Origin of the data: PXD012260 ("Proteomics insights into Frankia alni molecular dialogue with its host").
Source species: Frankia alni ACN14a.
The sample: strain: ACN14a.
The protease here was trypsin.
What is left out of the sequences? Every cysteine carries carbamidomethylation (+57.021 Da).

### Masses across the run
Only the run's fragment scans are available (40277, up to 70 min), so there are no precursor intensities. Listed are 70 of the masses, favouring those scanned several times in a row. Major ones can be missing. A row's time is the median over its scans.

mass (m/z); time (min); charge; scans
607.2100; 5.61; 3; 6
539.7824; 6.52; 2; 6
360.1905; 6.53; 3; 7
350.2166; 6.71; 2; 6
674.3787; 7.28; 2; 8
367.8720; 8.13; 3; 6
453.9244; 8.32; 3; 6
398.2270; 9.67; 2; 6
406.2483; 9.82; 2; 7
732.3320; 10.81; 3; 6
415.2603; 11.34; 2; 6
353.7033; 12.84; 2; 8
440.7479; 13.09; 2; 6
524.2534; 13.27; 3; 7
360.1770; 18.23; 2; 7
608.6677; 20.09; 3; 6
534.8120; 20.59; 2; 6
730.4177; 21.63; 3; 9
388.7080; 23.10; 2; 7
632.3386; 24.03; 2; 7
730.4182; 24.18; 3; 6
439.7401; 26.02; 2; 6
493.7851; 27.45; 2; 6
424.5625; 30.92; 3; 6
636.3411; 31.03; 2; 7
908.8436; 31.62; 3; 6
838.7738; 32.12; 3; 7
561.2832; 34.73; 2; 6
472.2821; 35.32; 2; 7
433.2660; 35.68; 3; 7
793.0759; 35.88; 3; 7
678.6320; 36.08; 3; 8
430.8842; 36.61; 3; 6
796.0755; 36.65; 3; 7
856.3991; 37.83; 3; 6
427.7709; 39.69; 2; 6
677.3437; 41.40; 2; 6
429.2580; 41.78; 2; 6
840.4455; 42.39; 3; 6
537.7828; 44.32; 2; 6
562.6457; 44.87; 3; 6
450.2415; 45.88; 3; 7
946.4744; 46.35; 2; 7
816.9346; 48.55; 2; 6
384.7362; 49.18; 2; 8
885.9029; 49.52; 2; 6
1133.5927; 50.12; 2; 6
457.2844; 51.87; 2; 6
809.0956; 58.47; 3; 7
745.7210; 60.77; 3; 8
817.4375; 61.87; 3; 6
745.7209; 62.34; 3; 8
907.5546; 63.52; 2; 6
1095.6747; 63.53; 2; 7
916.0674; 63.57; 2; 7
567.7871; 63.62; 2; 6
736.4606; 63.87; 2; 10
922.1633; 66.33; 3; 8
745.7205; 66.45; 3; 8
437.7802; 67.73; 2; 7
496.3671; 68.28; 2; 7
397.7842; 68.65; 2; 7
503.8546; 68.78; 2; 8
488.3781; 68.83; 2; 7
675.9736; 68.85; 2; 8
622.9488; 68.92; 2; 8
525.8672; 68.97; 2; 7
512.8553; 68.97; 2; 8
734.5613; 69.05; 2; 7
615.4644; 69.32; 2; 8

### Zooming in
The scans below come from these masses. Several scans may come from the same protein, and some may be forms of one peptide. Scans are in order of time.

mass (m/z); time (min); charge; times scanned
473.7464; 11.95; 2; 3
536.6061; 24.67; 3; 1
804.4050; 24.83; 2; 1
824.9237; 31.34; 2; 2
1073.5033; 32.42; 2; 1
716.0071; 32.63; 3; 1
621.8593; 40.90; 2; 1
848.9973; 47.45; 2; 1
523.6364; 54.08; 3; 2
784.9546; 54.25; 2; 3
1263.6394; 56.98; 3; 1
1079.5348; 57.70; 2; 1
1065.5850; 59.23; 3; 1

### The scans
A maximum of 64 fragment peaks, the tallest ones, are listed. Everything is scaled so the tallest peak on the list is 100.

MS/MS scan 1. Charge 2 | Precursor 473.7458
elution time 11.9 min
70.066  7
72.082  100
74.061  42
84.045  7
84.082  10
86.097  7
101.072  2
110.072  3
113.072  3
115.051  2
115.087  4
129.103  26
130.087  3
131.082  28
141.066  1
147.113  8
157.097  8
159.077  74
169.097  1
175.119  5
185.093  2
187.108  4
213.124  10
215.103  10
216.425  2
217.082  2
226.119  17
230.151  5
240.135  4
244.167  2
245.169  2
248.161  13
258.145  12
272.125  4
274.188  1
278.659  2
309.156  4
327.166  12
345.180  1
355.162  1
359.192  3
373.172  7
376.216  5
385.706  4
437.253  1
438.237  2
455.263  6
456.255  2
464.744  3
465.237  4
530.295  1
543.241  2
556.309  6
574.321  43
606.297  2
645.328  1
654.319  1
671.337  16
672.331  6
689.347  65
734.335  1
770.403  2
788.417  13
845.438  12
Peak annotations:
70.066  immonium P
72.082  immonium V
74.061  a1
84.045  immonium Q-NH3
84.082  immonium K-NH3
101.072  immonium Q
129.103  y1-H2O
130.087  y1-NH3
131.082  a2
141.066  b2-H2O
147.113  y1
157.097  int(GV)
159.077  b2
187.108  int(VD-CO)
215.103  int(VD)
217.082  int(DT)
226.119  int(PQ)
230.151  a3
240.135  b3-H2O
248.161  y2
258.145  b3
272.125  int(GVD)
278.659  y5-H2O^2
309.156  int(TPQ-H2O)
327.166  int(TPQ)
345.180  y6^2
355.162  b4-H2O
359.192  y3-NH3
373.172  b4
376.216  y3
385.706  y7-H2O^2
455.263  y4-H2O
464.744  precursor-H2O^2
465.237  precursor-NH3^2
556.309  y5-H2O
574.321  y5
671.337  y6-H2O
689.347  y6
770.403  y7-H2O
788.417  y7
845.438  y8
Putative peptide: TGVDTPQTK
Conf.: 0.99
From: Amino acid ABC transporter amino acid-binding protein (FRAAL6729, Q0RB36)

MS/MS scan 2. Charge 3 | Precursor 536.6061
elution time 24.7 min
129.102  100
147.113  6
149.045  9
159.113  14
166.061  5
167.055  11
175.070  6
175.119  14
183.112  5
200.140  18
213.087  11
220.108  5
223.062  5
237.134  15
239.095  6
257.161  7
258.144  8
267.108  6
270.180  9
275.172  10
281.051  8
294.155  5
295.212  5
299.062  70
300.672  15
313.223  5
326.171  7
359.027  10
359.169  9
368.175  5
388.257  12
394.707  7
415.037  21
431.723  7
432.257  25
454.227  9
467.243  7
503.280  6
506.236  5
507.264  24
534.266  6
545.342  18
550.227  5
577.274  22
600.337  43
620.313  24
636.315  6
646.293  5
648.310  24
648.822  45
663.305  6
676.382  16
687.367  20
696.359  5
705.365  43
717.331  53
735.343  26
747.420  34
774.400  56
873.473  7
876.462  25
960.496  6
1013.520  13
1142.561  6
Peak annotations:
129.102  y1-H2O
147.113  y1
175.070  int(SS)
213.087  int(PD)
237.134  b2
257.161  y2-H2O
258.144  y2-NH3
275.172  y2
294.155  b3
300.672  y5^2
326.171  int(PDL)
359.169  b8-H2O^2
368.175  b8^2
388.257  y3
454.227  int(PDLQ)
503.280  y4
506.236  b5
507.264  y10-H2O^2
577.274  b6
600.337  y5
620.313  a7
648.310  b7
648.822  y13-H2O^2
687.367  y6
717.331  b8-H2O
735.343  b8
774.400  y7
873.473  y8
960.496  y9
1013.520  y10-H2O
Putative peptide: VHGPDAASVSSPDLQK
Conf.: 0.99
From: Amino acid ABC transporter amino acid-binding protein (FRAAL6729, Q0RB36)
Likely interfering peptide: AKLGPEHEAMIGTVR (3+, m/z 536.96): y1 175.119, b2 200.140, b3 313.223, y4 432.257, y5 545.342, y6 676.382, y7 747.420, y8 876.462, y10 1142.561

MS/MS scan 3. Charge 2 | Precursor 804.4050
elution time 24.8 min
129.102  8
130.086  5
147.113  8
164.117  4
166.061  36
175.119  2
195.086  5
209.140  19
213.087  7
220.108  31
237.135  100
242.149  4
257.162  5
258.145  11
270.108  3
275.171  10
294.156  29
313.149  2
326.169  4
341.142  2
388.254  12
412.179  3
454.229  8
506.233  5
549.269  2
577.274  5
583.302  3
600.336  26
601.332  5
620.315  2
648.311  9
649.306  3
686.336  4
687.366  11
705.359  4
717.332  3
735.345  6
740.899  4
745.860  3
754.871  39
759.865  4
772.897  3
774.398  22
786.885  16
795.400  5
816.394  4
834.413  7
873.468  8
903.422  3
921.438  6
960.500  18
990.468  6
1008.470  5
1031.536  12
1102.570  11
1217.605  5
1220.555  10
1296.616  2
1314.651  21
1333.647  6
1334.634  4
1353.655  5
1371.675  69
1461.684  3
The same neutral mass as scan 2, in a different charge state and at about the same time. Shared peaks include scan 2's y1, y2, y3, y5, y6, y7, y8 and y9.
Peak annotations:
129.102  y1-H2O
130.086  y1-NH3
147.113  y1
195.086  int(HG)
209.140  a2
213.087  int(PD)
237.135  b2
242.149  int(LQ)
257.162  y2-H2O
258.145  y2-NH3
270.108  int(GPD)
275.171  y2
294.156  b3
326.169  int(PDL)
388.254  y3
454.229  int(PDLQ)
506.233  b5
577.274  b6
583.302  y5-NH3
600.336  y5
620.315  a7
648.311  b7
686.336  y14^2
687.366  y6
717.332  b8-H2O
735.345  b8
745.860  y15-H2O^2
754.871  y15^2
774.398  y7
795.400  precursor-H2O^2
816.394  b9-H2O
834.413  b9
873.468  y8
903.422  b10-H2O
921.438  b10
960.500  y9
990.468  b11-H2O
1008.470  b11
1031.536  y10
1102.570  y11
1217.605  y12
1220.555  b13
1314.651  y13
1333.647  b14
1353.655  y14-H2O
1371.675  y14
1461.684  b15
Putative peptide: VHGPDAASVSSPDLQK
Conf.: 0.99
From: Amino acid ABC transporter amino acid-binding protein (FRAAL6729, Q0RB36)

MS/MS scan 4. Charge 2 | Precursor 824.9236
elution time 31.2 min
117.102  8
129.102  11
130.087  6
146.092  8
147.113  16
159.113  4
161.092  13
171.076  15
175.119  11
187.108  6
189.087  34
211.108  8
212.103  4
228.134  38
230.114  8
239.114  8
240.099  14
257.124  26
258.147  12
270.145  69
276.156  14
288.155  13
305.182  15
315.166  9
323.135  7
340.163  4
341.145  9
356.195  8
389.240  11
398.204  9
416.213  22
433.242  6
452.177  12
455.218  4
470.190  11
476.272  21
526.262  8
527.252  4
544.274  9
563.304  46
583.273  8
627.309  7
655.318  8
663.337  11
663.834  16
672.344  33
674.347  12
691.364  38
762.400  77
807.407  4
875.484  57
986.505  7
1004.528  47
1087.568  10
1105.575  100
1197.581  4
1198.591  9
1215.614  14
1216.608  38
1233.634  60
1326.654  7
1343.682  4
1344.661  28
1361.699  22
Peak annotations:
129.102  y1-H2O
130.087  y1-NH3
147.113  y1
159.113  int(SV-CO)
161.092  a2
171.076  b2-H2O
187.108  int(SV)
189.087  b2
212.103  int(QT-H2O)
228.134  int(VQ)
230.114  int(QT)
257.124  int(QQ)
258.147  y2-H2O
270.145  b3-H2O
276.156  y2
288.155  b3
315.166  int(SVQ)
356.195  int(VQQ)
389.240  y3
398.204  b4-H2O
416.213  b4
476.272  y4
526.262  b5-H2O
527.252  b5-NH3
544.274  b5
563.304  y5
627.309  b6-H2O
672.344  y12-H2O^2
691.364  y6
762.400  y7
875.484  y8
1004.528  y9
1087.568  y10-H2O
1105.575  y10
1215.614  y11-H2O
1216.608  y11-NH3
1233.634  y11
1343.682  y12-H2O
1344.661  y12-NH3
1361.699  y12
Putative peptide: TSVQQTELAQSSLEK
Conf.: 0.99
From: Amino acid ABC transporter amino acid-binding protein (FRAAL6729, Q0RB36)

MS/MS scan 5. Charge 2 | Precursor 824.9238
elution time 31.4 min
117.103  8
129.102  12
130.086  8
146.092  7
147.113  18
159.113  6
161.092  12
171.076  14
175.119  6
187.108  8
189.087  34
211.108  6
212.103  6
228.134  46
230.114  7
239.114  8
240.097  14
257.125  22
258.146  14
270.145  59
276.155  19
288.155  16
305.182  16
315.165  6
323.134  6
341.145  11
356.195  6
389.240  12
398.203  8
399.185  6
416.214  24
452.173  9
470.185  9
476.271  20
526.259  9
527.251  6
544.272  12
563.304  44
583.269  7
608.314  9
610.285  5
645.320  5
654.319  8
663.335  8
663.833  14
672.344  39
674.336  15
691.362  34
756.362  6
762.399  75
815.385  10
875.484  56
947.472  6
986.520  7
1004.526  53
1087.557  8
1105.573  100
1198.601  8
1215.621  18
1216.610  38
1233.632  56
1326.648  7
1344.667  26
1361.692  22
Same precursor as scan 4 and at about the same time. The peaks in common include that scan's y5, y6, y7, y8, y9, y10, y11 and y12.
Peak annotations:
129.102  y1-H2O
130.086  y1-NH3
147.113  y1
159.113  int(SV-CO)
161.092  a2
171.076  b2-H2O
187.108  int(SV)
189.087  b2
212.103  int(QT-H2O)
228.134  int(VQ)
230.114  int(QT)
257.125  int(QQ)
258.146  y2-H2O
270.145  b3-H2O
276.155  y2
288.155  b3
315.165  int(SVQ)
356.195  int(VQQ)
389.240  y3
398.203  b4-H2O
399.185  b4-NH3
416.214  b4
476.271  y4
526.259  b5-H2O
527.251  b5-NH3
544.272  b5
563.304  y5
608.314  y11-H2O^2
645.320  b6
672.344  y12-H2O^2
674.336  y6-NH3
691.362  y6
762.399  y7
875.484  y8
986.520  y9-H2O
1004.526  y9
1087.557  y10-H2O
1105.573  y10
1215.621  y11-H2O
1216.610  y11-NH3
1233.632  y11
1344.667  y12-NH3
1361.692  y12
Putative peptide: TSVQQTELAQSSLEK
Conf.: 0.99
From: Amino acid ABC transporter amino acid-binding protein (FRAAL6729, Q0RB36)

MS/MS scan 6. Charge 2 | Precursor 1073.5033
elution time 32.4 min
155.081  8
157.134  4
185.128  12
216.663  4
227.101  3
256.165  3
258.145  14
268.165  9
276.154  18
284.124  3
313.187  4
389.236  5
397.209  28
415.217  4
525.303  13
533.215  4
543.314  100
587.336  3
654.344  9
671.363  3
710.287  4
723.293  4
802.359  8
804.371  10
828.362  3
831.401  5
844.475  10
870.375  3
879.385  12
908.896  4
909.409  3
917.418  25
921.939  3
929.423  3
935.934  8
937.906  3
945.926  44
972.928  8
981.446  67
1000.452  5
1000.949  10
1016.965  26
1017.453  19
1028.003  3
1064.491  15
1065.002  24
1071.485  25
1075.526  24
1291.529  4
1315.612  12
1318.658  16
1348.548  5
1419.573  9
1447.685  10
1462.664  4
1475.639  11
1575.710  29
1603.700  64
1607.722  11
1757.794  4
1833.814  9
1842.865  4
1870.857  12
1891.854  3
Peak annotations:
155.081  int(GP)
157.134  a2
185.128  b2
227.101  int(PE)
256.165  b3
258.145  y2-H2O
268.165  int(PGL)
276.154  y2
284.124  int(GPE)
313.187  b4
389.236  y3
397.209  int(PGLE)
525.303  y5-H2O
533.215  int(CESR)
543.314  y5
654.344  y6-NH3
671.363  y6
802.359  b14^2
804.371  y13^2
828.362  b8
831.401  y7
870.375  b16-H2O^2
879.385  b16^2
908.896  y15-NH3^2
917.418  y15^2
935.934  b17^2
945.926  y16^2
972.928  y17-NH3^2
981.446  y17^2
1000.452  b18^2
1000.949  b18^2 isotope
1016.965  y18^2
1064.491  precursor-H2O^2
1065.002  precursor-NH3^2
1071.485  b10
1075.526  y9
1315.612  b12
1318.658  y11
1447.685  y12
1475.639  b13
1575.710  a14
1603.700  b14
1607.722  y13
1757.794  b16
1833.814  y15
1842.865  a17
1870.857  b17
Putative peptide: IAAGPECESRPFCQPGLEK
Conf.: 0.99
From: Amino acid ABC transporter amino acid-binding protein (FRAAL6729, Q0RB36)

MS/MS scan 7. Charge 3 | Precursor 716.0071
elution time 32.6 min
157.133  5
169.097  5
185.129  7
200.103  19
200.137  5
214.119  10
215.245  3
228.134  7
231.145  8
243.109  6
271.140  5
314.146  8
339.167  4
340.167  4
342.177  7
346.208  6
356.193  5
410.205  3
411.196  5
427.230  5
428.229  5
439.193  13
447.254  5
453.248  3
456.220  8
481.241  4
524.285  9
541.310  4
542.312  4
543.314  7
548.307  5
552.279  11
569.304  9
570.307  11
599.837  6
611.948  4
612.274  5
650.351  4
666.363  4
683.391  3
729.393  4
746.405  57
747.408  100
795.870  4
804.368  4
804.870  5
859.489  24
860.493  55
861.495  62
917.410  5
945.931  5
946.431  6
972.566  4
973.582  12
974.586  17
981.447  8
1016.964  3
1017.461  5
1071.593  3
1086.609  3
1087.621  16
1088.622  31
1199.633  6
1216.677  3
The same neutral mass as scan 6, in a different charge state and at about the same time. Recurring here: scan 6's b2, y5, y13^2, y15^2, y16^2, y17^2 and y18^2.
Peak annotations:
157.133  a2
185.129  b2
543.314  y5
804.368  y13^2
804.870  y13^2 isotope
917.410  y15^2
945.931  y16^2
946.431  y16^2 isotope
981.447  y17^2
1016.964  y18^2
1017.461  y18^2 isotope
Putative peptide: IAAGPECESRPFCQPGLEK
Conf.: 0.90
From: Amino acid ABC transporter amino acid-binding protein (FRAAL6729, Q0RB36)

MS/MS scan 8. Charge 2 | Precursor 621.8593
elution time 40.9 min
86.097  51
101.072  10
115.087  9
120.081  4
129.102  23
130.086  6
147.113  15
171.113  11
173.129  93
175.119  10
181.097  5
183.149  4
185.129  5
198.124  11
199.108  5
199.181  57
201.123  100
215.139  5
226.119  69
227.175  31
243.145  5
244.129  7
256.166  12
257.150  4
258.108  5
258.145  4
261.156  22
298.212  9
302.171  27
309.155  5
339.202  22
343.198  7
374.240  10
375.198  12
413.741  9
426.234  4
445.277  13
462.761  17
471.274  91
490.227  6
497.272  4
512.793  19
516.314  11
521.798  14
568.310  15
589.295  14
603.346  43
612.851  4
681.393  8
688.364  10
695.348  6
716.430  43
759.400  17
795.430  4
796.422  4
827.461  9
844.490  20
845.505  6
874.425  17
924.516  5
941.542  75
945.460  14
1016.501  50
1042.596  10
Peak annotations:
86.097  immonium L/I
101.072  immonium Q
129.102  y1-H2O
130.086  y1-NH3
147.113  y1
171.113  int(TP-CO)
173.129  a2
181.097  int(TP-H2O)
185.129  int(AL)
198.124  int(PQ-CO)
199.108  int(TP)
201.123  b2
215.139  int(LT)
226.119  int(PQ)
243.145  y2-H2O
244.129  y2-NH3
256.166  int(AAL)
261.156  y2
302.171  b3
339.202  int(PQI)
343.198  int(ISAA)
374.240  y3
413.741  y8-H2O^2
426.234  int(PQIS)
445.277  y4
462.761  y9-NH3^2
471.274  y9^2
497.272  int(PQISA)
512.793  y10-H2O^2
516.314  y5
521.798  y10^2
568.310  int(PQISAA)
603.346  y6
612.851  precursor-H2O^2
716.430  y7
827.461  y8-NH3
844.490  y8
924.516  y9-NH3
941.542  y9
1042.596  y10
Putative peptide: SLTPQISAALNK
Conf.: 0.99
From: Amino acid ABC transporter amino acid-binding protein (FRAAL6729, Q0RB36)

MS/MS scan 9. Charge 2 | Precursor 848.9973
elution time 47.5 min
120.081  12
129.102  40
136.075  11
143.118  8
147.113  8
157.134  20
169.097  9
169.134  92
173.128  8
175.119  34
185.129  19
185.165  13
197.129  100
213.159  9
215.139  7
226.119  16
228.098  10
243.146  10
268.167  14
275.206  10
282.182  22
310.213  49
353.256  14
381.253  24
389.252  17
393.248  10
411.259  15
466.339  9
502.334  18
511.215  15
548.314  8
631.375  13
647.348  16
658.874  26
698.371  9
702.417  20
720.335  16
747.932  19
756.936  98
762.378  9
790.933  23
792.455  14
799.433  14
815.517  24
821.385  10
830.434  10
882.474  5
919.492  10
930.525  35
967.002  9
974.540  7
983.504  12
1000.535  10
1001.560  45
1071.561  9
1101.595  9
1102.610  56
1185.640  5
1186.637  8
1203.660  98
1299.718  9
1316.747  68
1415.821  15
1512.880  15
Peak annotations:
129.102  y1-H2O
147.113  y1
157.134  a2
169.097  int(AP)
169.134  int(PV-CO)
185.129  b2
185.165  int(VL-CO)
197.129  int(PV)
213.159  int(VL)
215.139  int(LT)
243.146  int(NK)
268.167  int(APV)
275.206  y2
282.182  b3
310.213  int(PVL)
353.256  a4
381.253  b4
389.252  y3
411.259  int(PVLT)
502.334  y4
631.375  y5
658.874  y12^2
702.417  y6
747.932  y14-H2O^2
756.936  y14^2
792.455  y15^2
930.525  y8
1001.560  y9
1102.610  y10
1185.640  y11-H2O
1186.637  y11-NH3
1203.660  y11
1299.718  y12-NH3
1316.747  y12
1415.821  y13
1512.880  y14
Putative peptide: LAPVLTTADLAELNKK
Conf.: 0.99
From: Amino acid ABC transporter amino acid-binding protein (FRAAL6729, Q0RB36)

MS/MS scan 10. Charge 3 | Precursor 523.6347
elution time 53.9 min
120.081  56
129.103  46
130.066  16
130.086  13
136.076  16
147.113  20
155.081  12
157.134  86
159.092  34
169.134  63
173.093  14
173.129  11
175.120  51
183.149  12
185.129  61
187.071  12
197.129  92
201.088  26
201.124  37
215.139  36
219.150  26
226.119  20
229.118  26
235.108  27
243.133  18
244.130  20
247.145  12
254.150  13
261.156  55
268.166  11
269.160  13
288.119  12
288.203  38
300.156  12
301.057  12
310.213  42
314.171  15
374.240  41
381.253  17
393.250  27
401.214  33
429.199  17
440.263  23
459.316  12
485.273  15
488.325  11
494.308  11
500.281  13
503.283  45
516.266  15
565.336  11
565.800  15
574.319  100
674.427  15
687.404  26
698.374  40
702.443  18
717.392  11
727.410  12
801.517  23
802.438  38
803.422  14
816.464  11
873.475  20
Against scan 9, the neutral mass is about 128.10 Da lighter. Recurring here: that scan's b2, b4 and y1. Shifted by that mass: scan 9's y3 to 261.156 (y2 here), y4 to 374.240 (y3 here), y5 to 503.283 (y4 here), y6 to 574.319 (y5 here), y8 to 802.438 (y7 here).
Peak annotations:
129.103  y1-H2O
130.086  y1-NH3
147.113  y1
157.134  a2
185.129  b2
244.130  y2-NH3
261.156  y2
268.166  int(APV)
288.119  int(TAD)
300.156  int(ADL)
310.213  int(PVL)
314.171  int(LAE)
374.240  y3
381.253  b4
429.199  int(DLAE)
485.273  y4-H2O
503.283  y4
574.319  y5
687.404  y6
802.438  y7
873.475  y8
Putative peptide: LAPVLTTADLAELNK
Conf.: 0.99
From: Amino acid ABC transporter amino acid-binding protein (FRAAL6729, Q0RB36)

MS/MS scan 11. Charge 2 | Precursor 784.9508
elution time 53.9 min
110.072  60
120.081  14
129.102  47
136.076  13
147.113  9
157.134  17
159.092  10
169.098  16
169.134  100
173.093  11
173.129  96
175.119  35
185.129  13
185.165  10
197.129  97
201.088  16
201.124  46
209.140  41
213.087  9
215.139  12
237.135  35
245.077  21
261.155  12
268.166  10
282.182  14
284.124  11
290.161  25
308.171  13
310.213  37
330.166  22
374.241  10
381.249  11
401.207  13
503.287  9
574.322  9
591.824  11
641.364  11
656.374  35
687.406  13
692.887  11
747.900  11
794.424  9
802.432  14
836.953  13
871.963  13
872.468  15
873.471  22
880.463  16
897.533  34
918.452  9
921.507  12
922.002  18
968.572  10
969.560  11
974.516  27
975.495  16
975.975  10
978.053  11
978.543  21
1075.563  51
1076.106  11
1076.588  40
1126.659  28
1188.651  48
The same neutral mass as scan 10, at another charge and at about the same time. The peaks in common include scan 10's y1, y2, y3, y4, y5, y6, y7 and y8.
Peak annotations:
129.102  y1-H2O
147.113  y1
157.134  a2
185.129  b2
261.155  y2
282.182  b3
374.241  y3
381.249  b4
503.287  y4
574.322  y5
687.406  y6
692.887  y13^2
802.432  y7
873.471  y8
974.516  y9
1075.563  y10
1188.651  y11
Putative peptide: LAPVLTTADLAELNK
Conf.: 0.99
From: Amino acid ABC transporter amino acid-binding protein (FRAAL6729, Q0RB36)

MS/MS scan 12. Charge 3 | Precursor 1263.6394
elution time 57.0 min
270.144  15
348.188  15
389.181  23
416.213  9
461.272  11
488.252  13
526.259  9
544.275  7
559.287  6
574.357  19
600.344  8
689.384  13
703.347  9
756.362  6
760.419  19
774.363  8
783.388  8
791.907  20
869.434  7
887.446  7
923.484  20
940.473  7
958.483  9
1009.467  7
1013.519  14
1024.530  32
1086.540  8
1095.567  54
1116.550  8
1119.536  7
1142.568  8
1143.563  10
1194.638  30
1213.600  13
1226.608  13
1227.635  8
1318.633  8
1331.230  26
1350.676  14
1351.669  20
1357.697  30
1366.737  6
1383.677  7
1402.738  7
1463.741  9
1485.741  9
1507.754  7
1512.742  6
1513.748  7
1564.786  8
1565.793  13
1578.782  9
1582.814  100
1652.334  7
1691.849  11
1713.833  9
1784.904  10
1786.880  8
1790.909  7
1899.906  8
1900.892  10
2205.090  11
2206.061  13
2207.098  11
Peak annotations:
270.144  b3-H2O
348.188  y3
389.181  int(PQY)
416.213  b4
461.272  y4
488.252  int(PQYV)
526.259  b5-H2O
544.275  b5
559.287  int(PQYVA)
574.357  y5
689.384  y6
760.419  y7
774.363  b7
783.388  y14-NH3^2
791.907  y14^2
869.434  b8-H2O
887.446  b8
923.484  y8
940.473  b9-H2O
958.483  b9
1024.530  y9
1086.540  b10
1095.567  y10
1142.568  b22-H2O^2
1194.638  y11
1357.697  y12
1485.741  y13
1564.786  y14-H2O
1565.793  y14-NH3
1582.814  y14
1713.833  y15
1784.904  y16
1790.909  y33-H2O^2
1899.906  y17
2205.090  b21
Putative peptide: TSVQQTELAQSSLEKGTVDAMPQYVATYADLLNSK selected as M+2
Conf.: 0.98
From: Amino acid ABC transporter amino acid-binding protein (FRAAL6729, Q0RB36)

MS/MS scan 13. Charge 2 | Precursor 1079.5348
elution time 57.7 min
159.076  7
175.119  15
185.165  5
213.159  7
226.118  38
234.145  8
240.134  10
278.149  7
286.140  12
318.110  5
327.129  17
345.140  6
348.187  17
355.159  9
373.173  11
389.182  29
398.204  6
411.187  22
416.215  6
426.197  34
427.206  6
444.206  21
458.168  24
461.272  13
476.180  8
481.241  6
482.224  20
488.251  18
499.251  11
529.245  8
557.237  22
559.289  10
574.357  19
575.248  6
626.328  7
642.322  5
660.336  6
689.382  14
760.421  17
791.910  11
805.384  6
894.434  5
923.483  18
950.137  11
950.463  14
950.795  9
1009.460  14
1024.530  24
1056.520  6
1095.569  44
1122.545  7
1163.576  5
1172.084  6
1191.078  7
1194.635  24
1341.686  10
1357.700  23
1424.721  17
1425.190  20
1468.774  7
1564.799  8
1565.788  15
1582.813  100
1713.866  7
Peak annotations:
159.076  b2
226.118  int(PQ)
234.145  y2
240.134  b3-H2O
286.140  int(VDA)
318.110  int(DAM)
348.187  y3
355.159  b4-H2O
373.173  b4
389.182  int(PQY)
416.215  a5
426.197  b5-H2O
444.206  b5
461.272  y4
488.251  int(PQYV)
557.237  b6-H2O
559.289  int(PQYVA)
574.357  y5
575.248  b6
660.336  int(PQYVAT)
689.382  y6
760.421  y7
791.910  y14^2
923.483  y8
950.463  y17^2
1024.530  y9
1095.569  y10
1194.635  y11
1357.700  y12
1564.799  y14-H2O
1565.788  y14-NH3
1582.813  y14
1713.866  y15
Putative peptide: GTVDAMPQYVATYADLLNSK selected as M+1
Conf.: 0.99
From: Amino acid ABC transporter amino acid-binding protein (FRAAL6729, Q0RB36)

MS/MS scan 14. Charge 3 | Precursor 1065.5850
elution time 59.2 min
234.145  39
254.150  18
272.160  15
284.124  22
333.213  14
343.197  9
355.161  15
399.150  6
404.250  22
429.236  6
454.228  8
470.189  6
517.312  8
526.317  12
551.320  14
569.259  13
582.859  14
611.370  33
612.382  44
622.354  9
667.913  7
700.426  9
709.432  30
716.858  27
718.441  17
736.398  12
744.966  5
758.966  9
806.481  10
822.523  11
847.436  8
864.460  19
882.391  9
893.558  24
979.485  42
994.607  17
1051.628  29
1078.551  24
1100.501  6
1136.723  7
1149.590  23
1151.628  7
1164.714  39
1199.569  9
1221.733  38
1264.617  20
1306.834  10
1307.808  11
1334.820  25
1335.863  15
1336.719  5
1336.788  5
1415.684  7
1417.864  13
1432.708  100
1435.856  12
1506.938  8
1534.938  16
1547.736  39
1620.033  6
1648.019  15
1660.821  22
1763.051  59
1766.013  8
Peak annotations:
234.145  y2
254.150  b3-H2O
272.160  b3
284.124  int(DPA)
333.213  y3
343.197  b4
355.161  int(PADA)
399.150  int(DPAD)
404.250  y4
429.236  int(TVLD)
454.228  int(PADAV)
517.312  b11-H2O^2
526.317  b11^2
551.320  y5
569.259  int(PADAVD)
582.859  b12^2
611.370  b13^2
612.382  b6
622.354  y6
667.913  b14^2
709.432  b7
716.858  y14^2
718.441  b15^2
736.398  y7
758.966  b16-H2O^2
822.523  b8
847.436  y8-NH3
864.460  y8
893.558  b9
979.485  y9
994.607  b10
1051.628  b11
1078.551  y10
1136.723  a12
1149.590  y11
1164.714  b12
1221.733  b13
1264.617  y12
1334.820  b14
1415.684  y14-NH3
1417.864  b15-H2O
1432.708  y14
1435.856  b15
1506.938  a16
1534.938  b16
1547.736  y15
1620.033  a17
1648.019  b17
1660.821  y16
1763.051  b18
Putative peptide: SLAALRPLATGLGLTVLDPADAVDQNAFAVSK
Conf.: 0.99
From: Amino acid ABC transporter amino acid-binding protein (FRAAL6729, Q0RB36)

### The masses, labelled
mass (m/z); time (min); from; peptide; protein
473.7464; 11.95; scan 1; TGVDTPQTK; Amino acid ABC transporter amino acid-binding protein (Q0RB36)
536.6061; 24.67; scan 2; VHGPDAASVSSPDLQK; Amino acid ABC transporter amino acid-binding protein (Q0RB36)
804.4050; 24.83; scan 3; VHGPDAASVSSPDLQK; Amino acid ABC transporter amino acid-binding protein (Q0RB36)
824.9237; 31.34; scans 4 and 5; TSVQQTELAQSSLEK; Amino acid ABC transporter amino acid-binding protein (Q0RB36)
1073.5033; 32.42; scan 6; IAAGPECESRPFCQPGLEK; Amino acid ABC transporter amino acid-binding protein (Q0RB36)
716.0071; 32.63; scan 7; IAAGPECESRPFCQPGLEK; Amino acid ABC transporter amino acid-binding protein (Q0RB36)
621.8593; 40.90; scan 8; SLTPQISAALNK; Amino acid ABC transporter amino acid-binding protein (Q0RB36)
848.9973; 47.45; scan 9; LAPVLTTADLAELNKK; Amino acid ABC transporter amino acid-binding protein (Q0RB36)
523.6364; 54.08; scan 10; LAPVLTTADLAELNK; Amino acid ABC transporter amino acid-binding protein (Q0RB36)
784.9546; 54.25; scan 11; LAPVLTTADLAELNK; Amino acid ABC transporter amino acid-binding protein (Q0RB36)
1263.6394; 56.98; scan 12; TSVQQTELAQSSLEKGTVDAMPQYVATYADLLNSK selected as M+2; Amino acid ABC transporter amino acid-binding protein (Q0RB36)
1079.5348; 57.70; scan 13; GTVDAMPQYVATYADLLNSK selected as M+1; Amino acid ABC transporter amino acid-binding protein (Q0RB36)
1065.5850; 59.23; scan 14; SLAALRPLATGLGLTVLDPADAVDQNAFAVSK; Amino acid ABC transporter amino acid-binding protein (Q0RB36)

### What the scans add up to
- Scans 1, 2, 3, 4, 5, 6, 7, 8, 9, 10, 11, 12, 13 and 14: 10 peptides of Amino acid ABC transporter amino acid-binding protein (FRAAL6729, Q0RB36). These scans cover residues 73-155, 178-196, 208-216 and 264-291 of its 314 residues.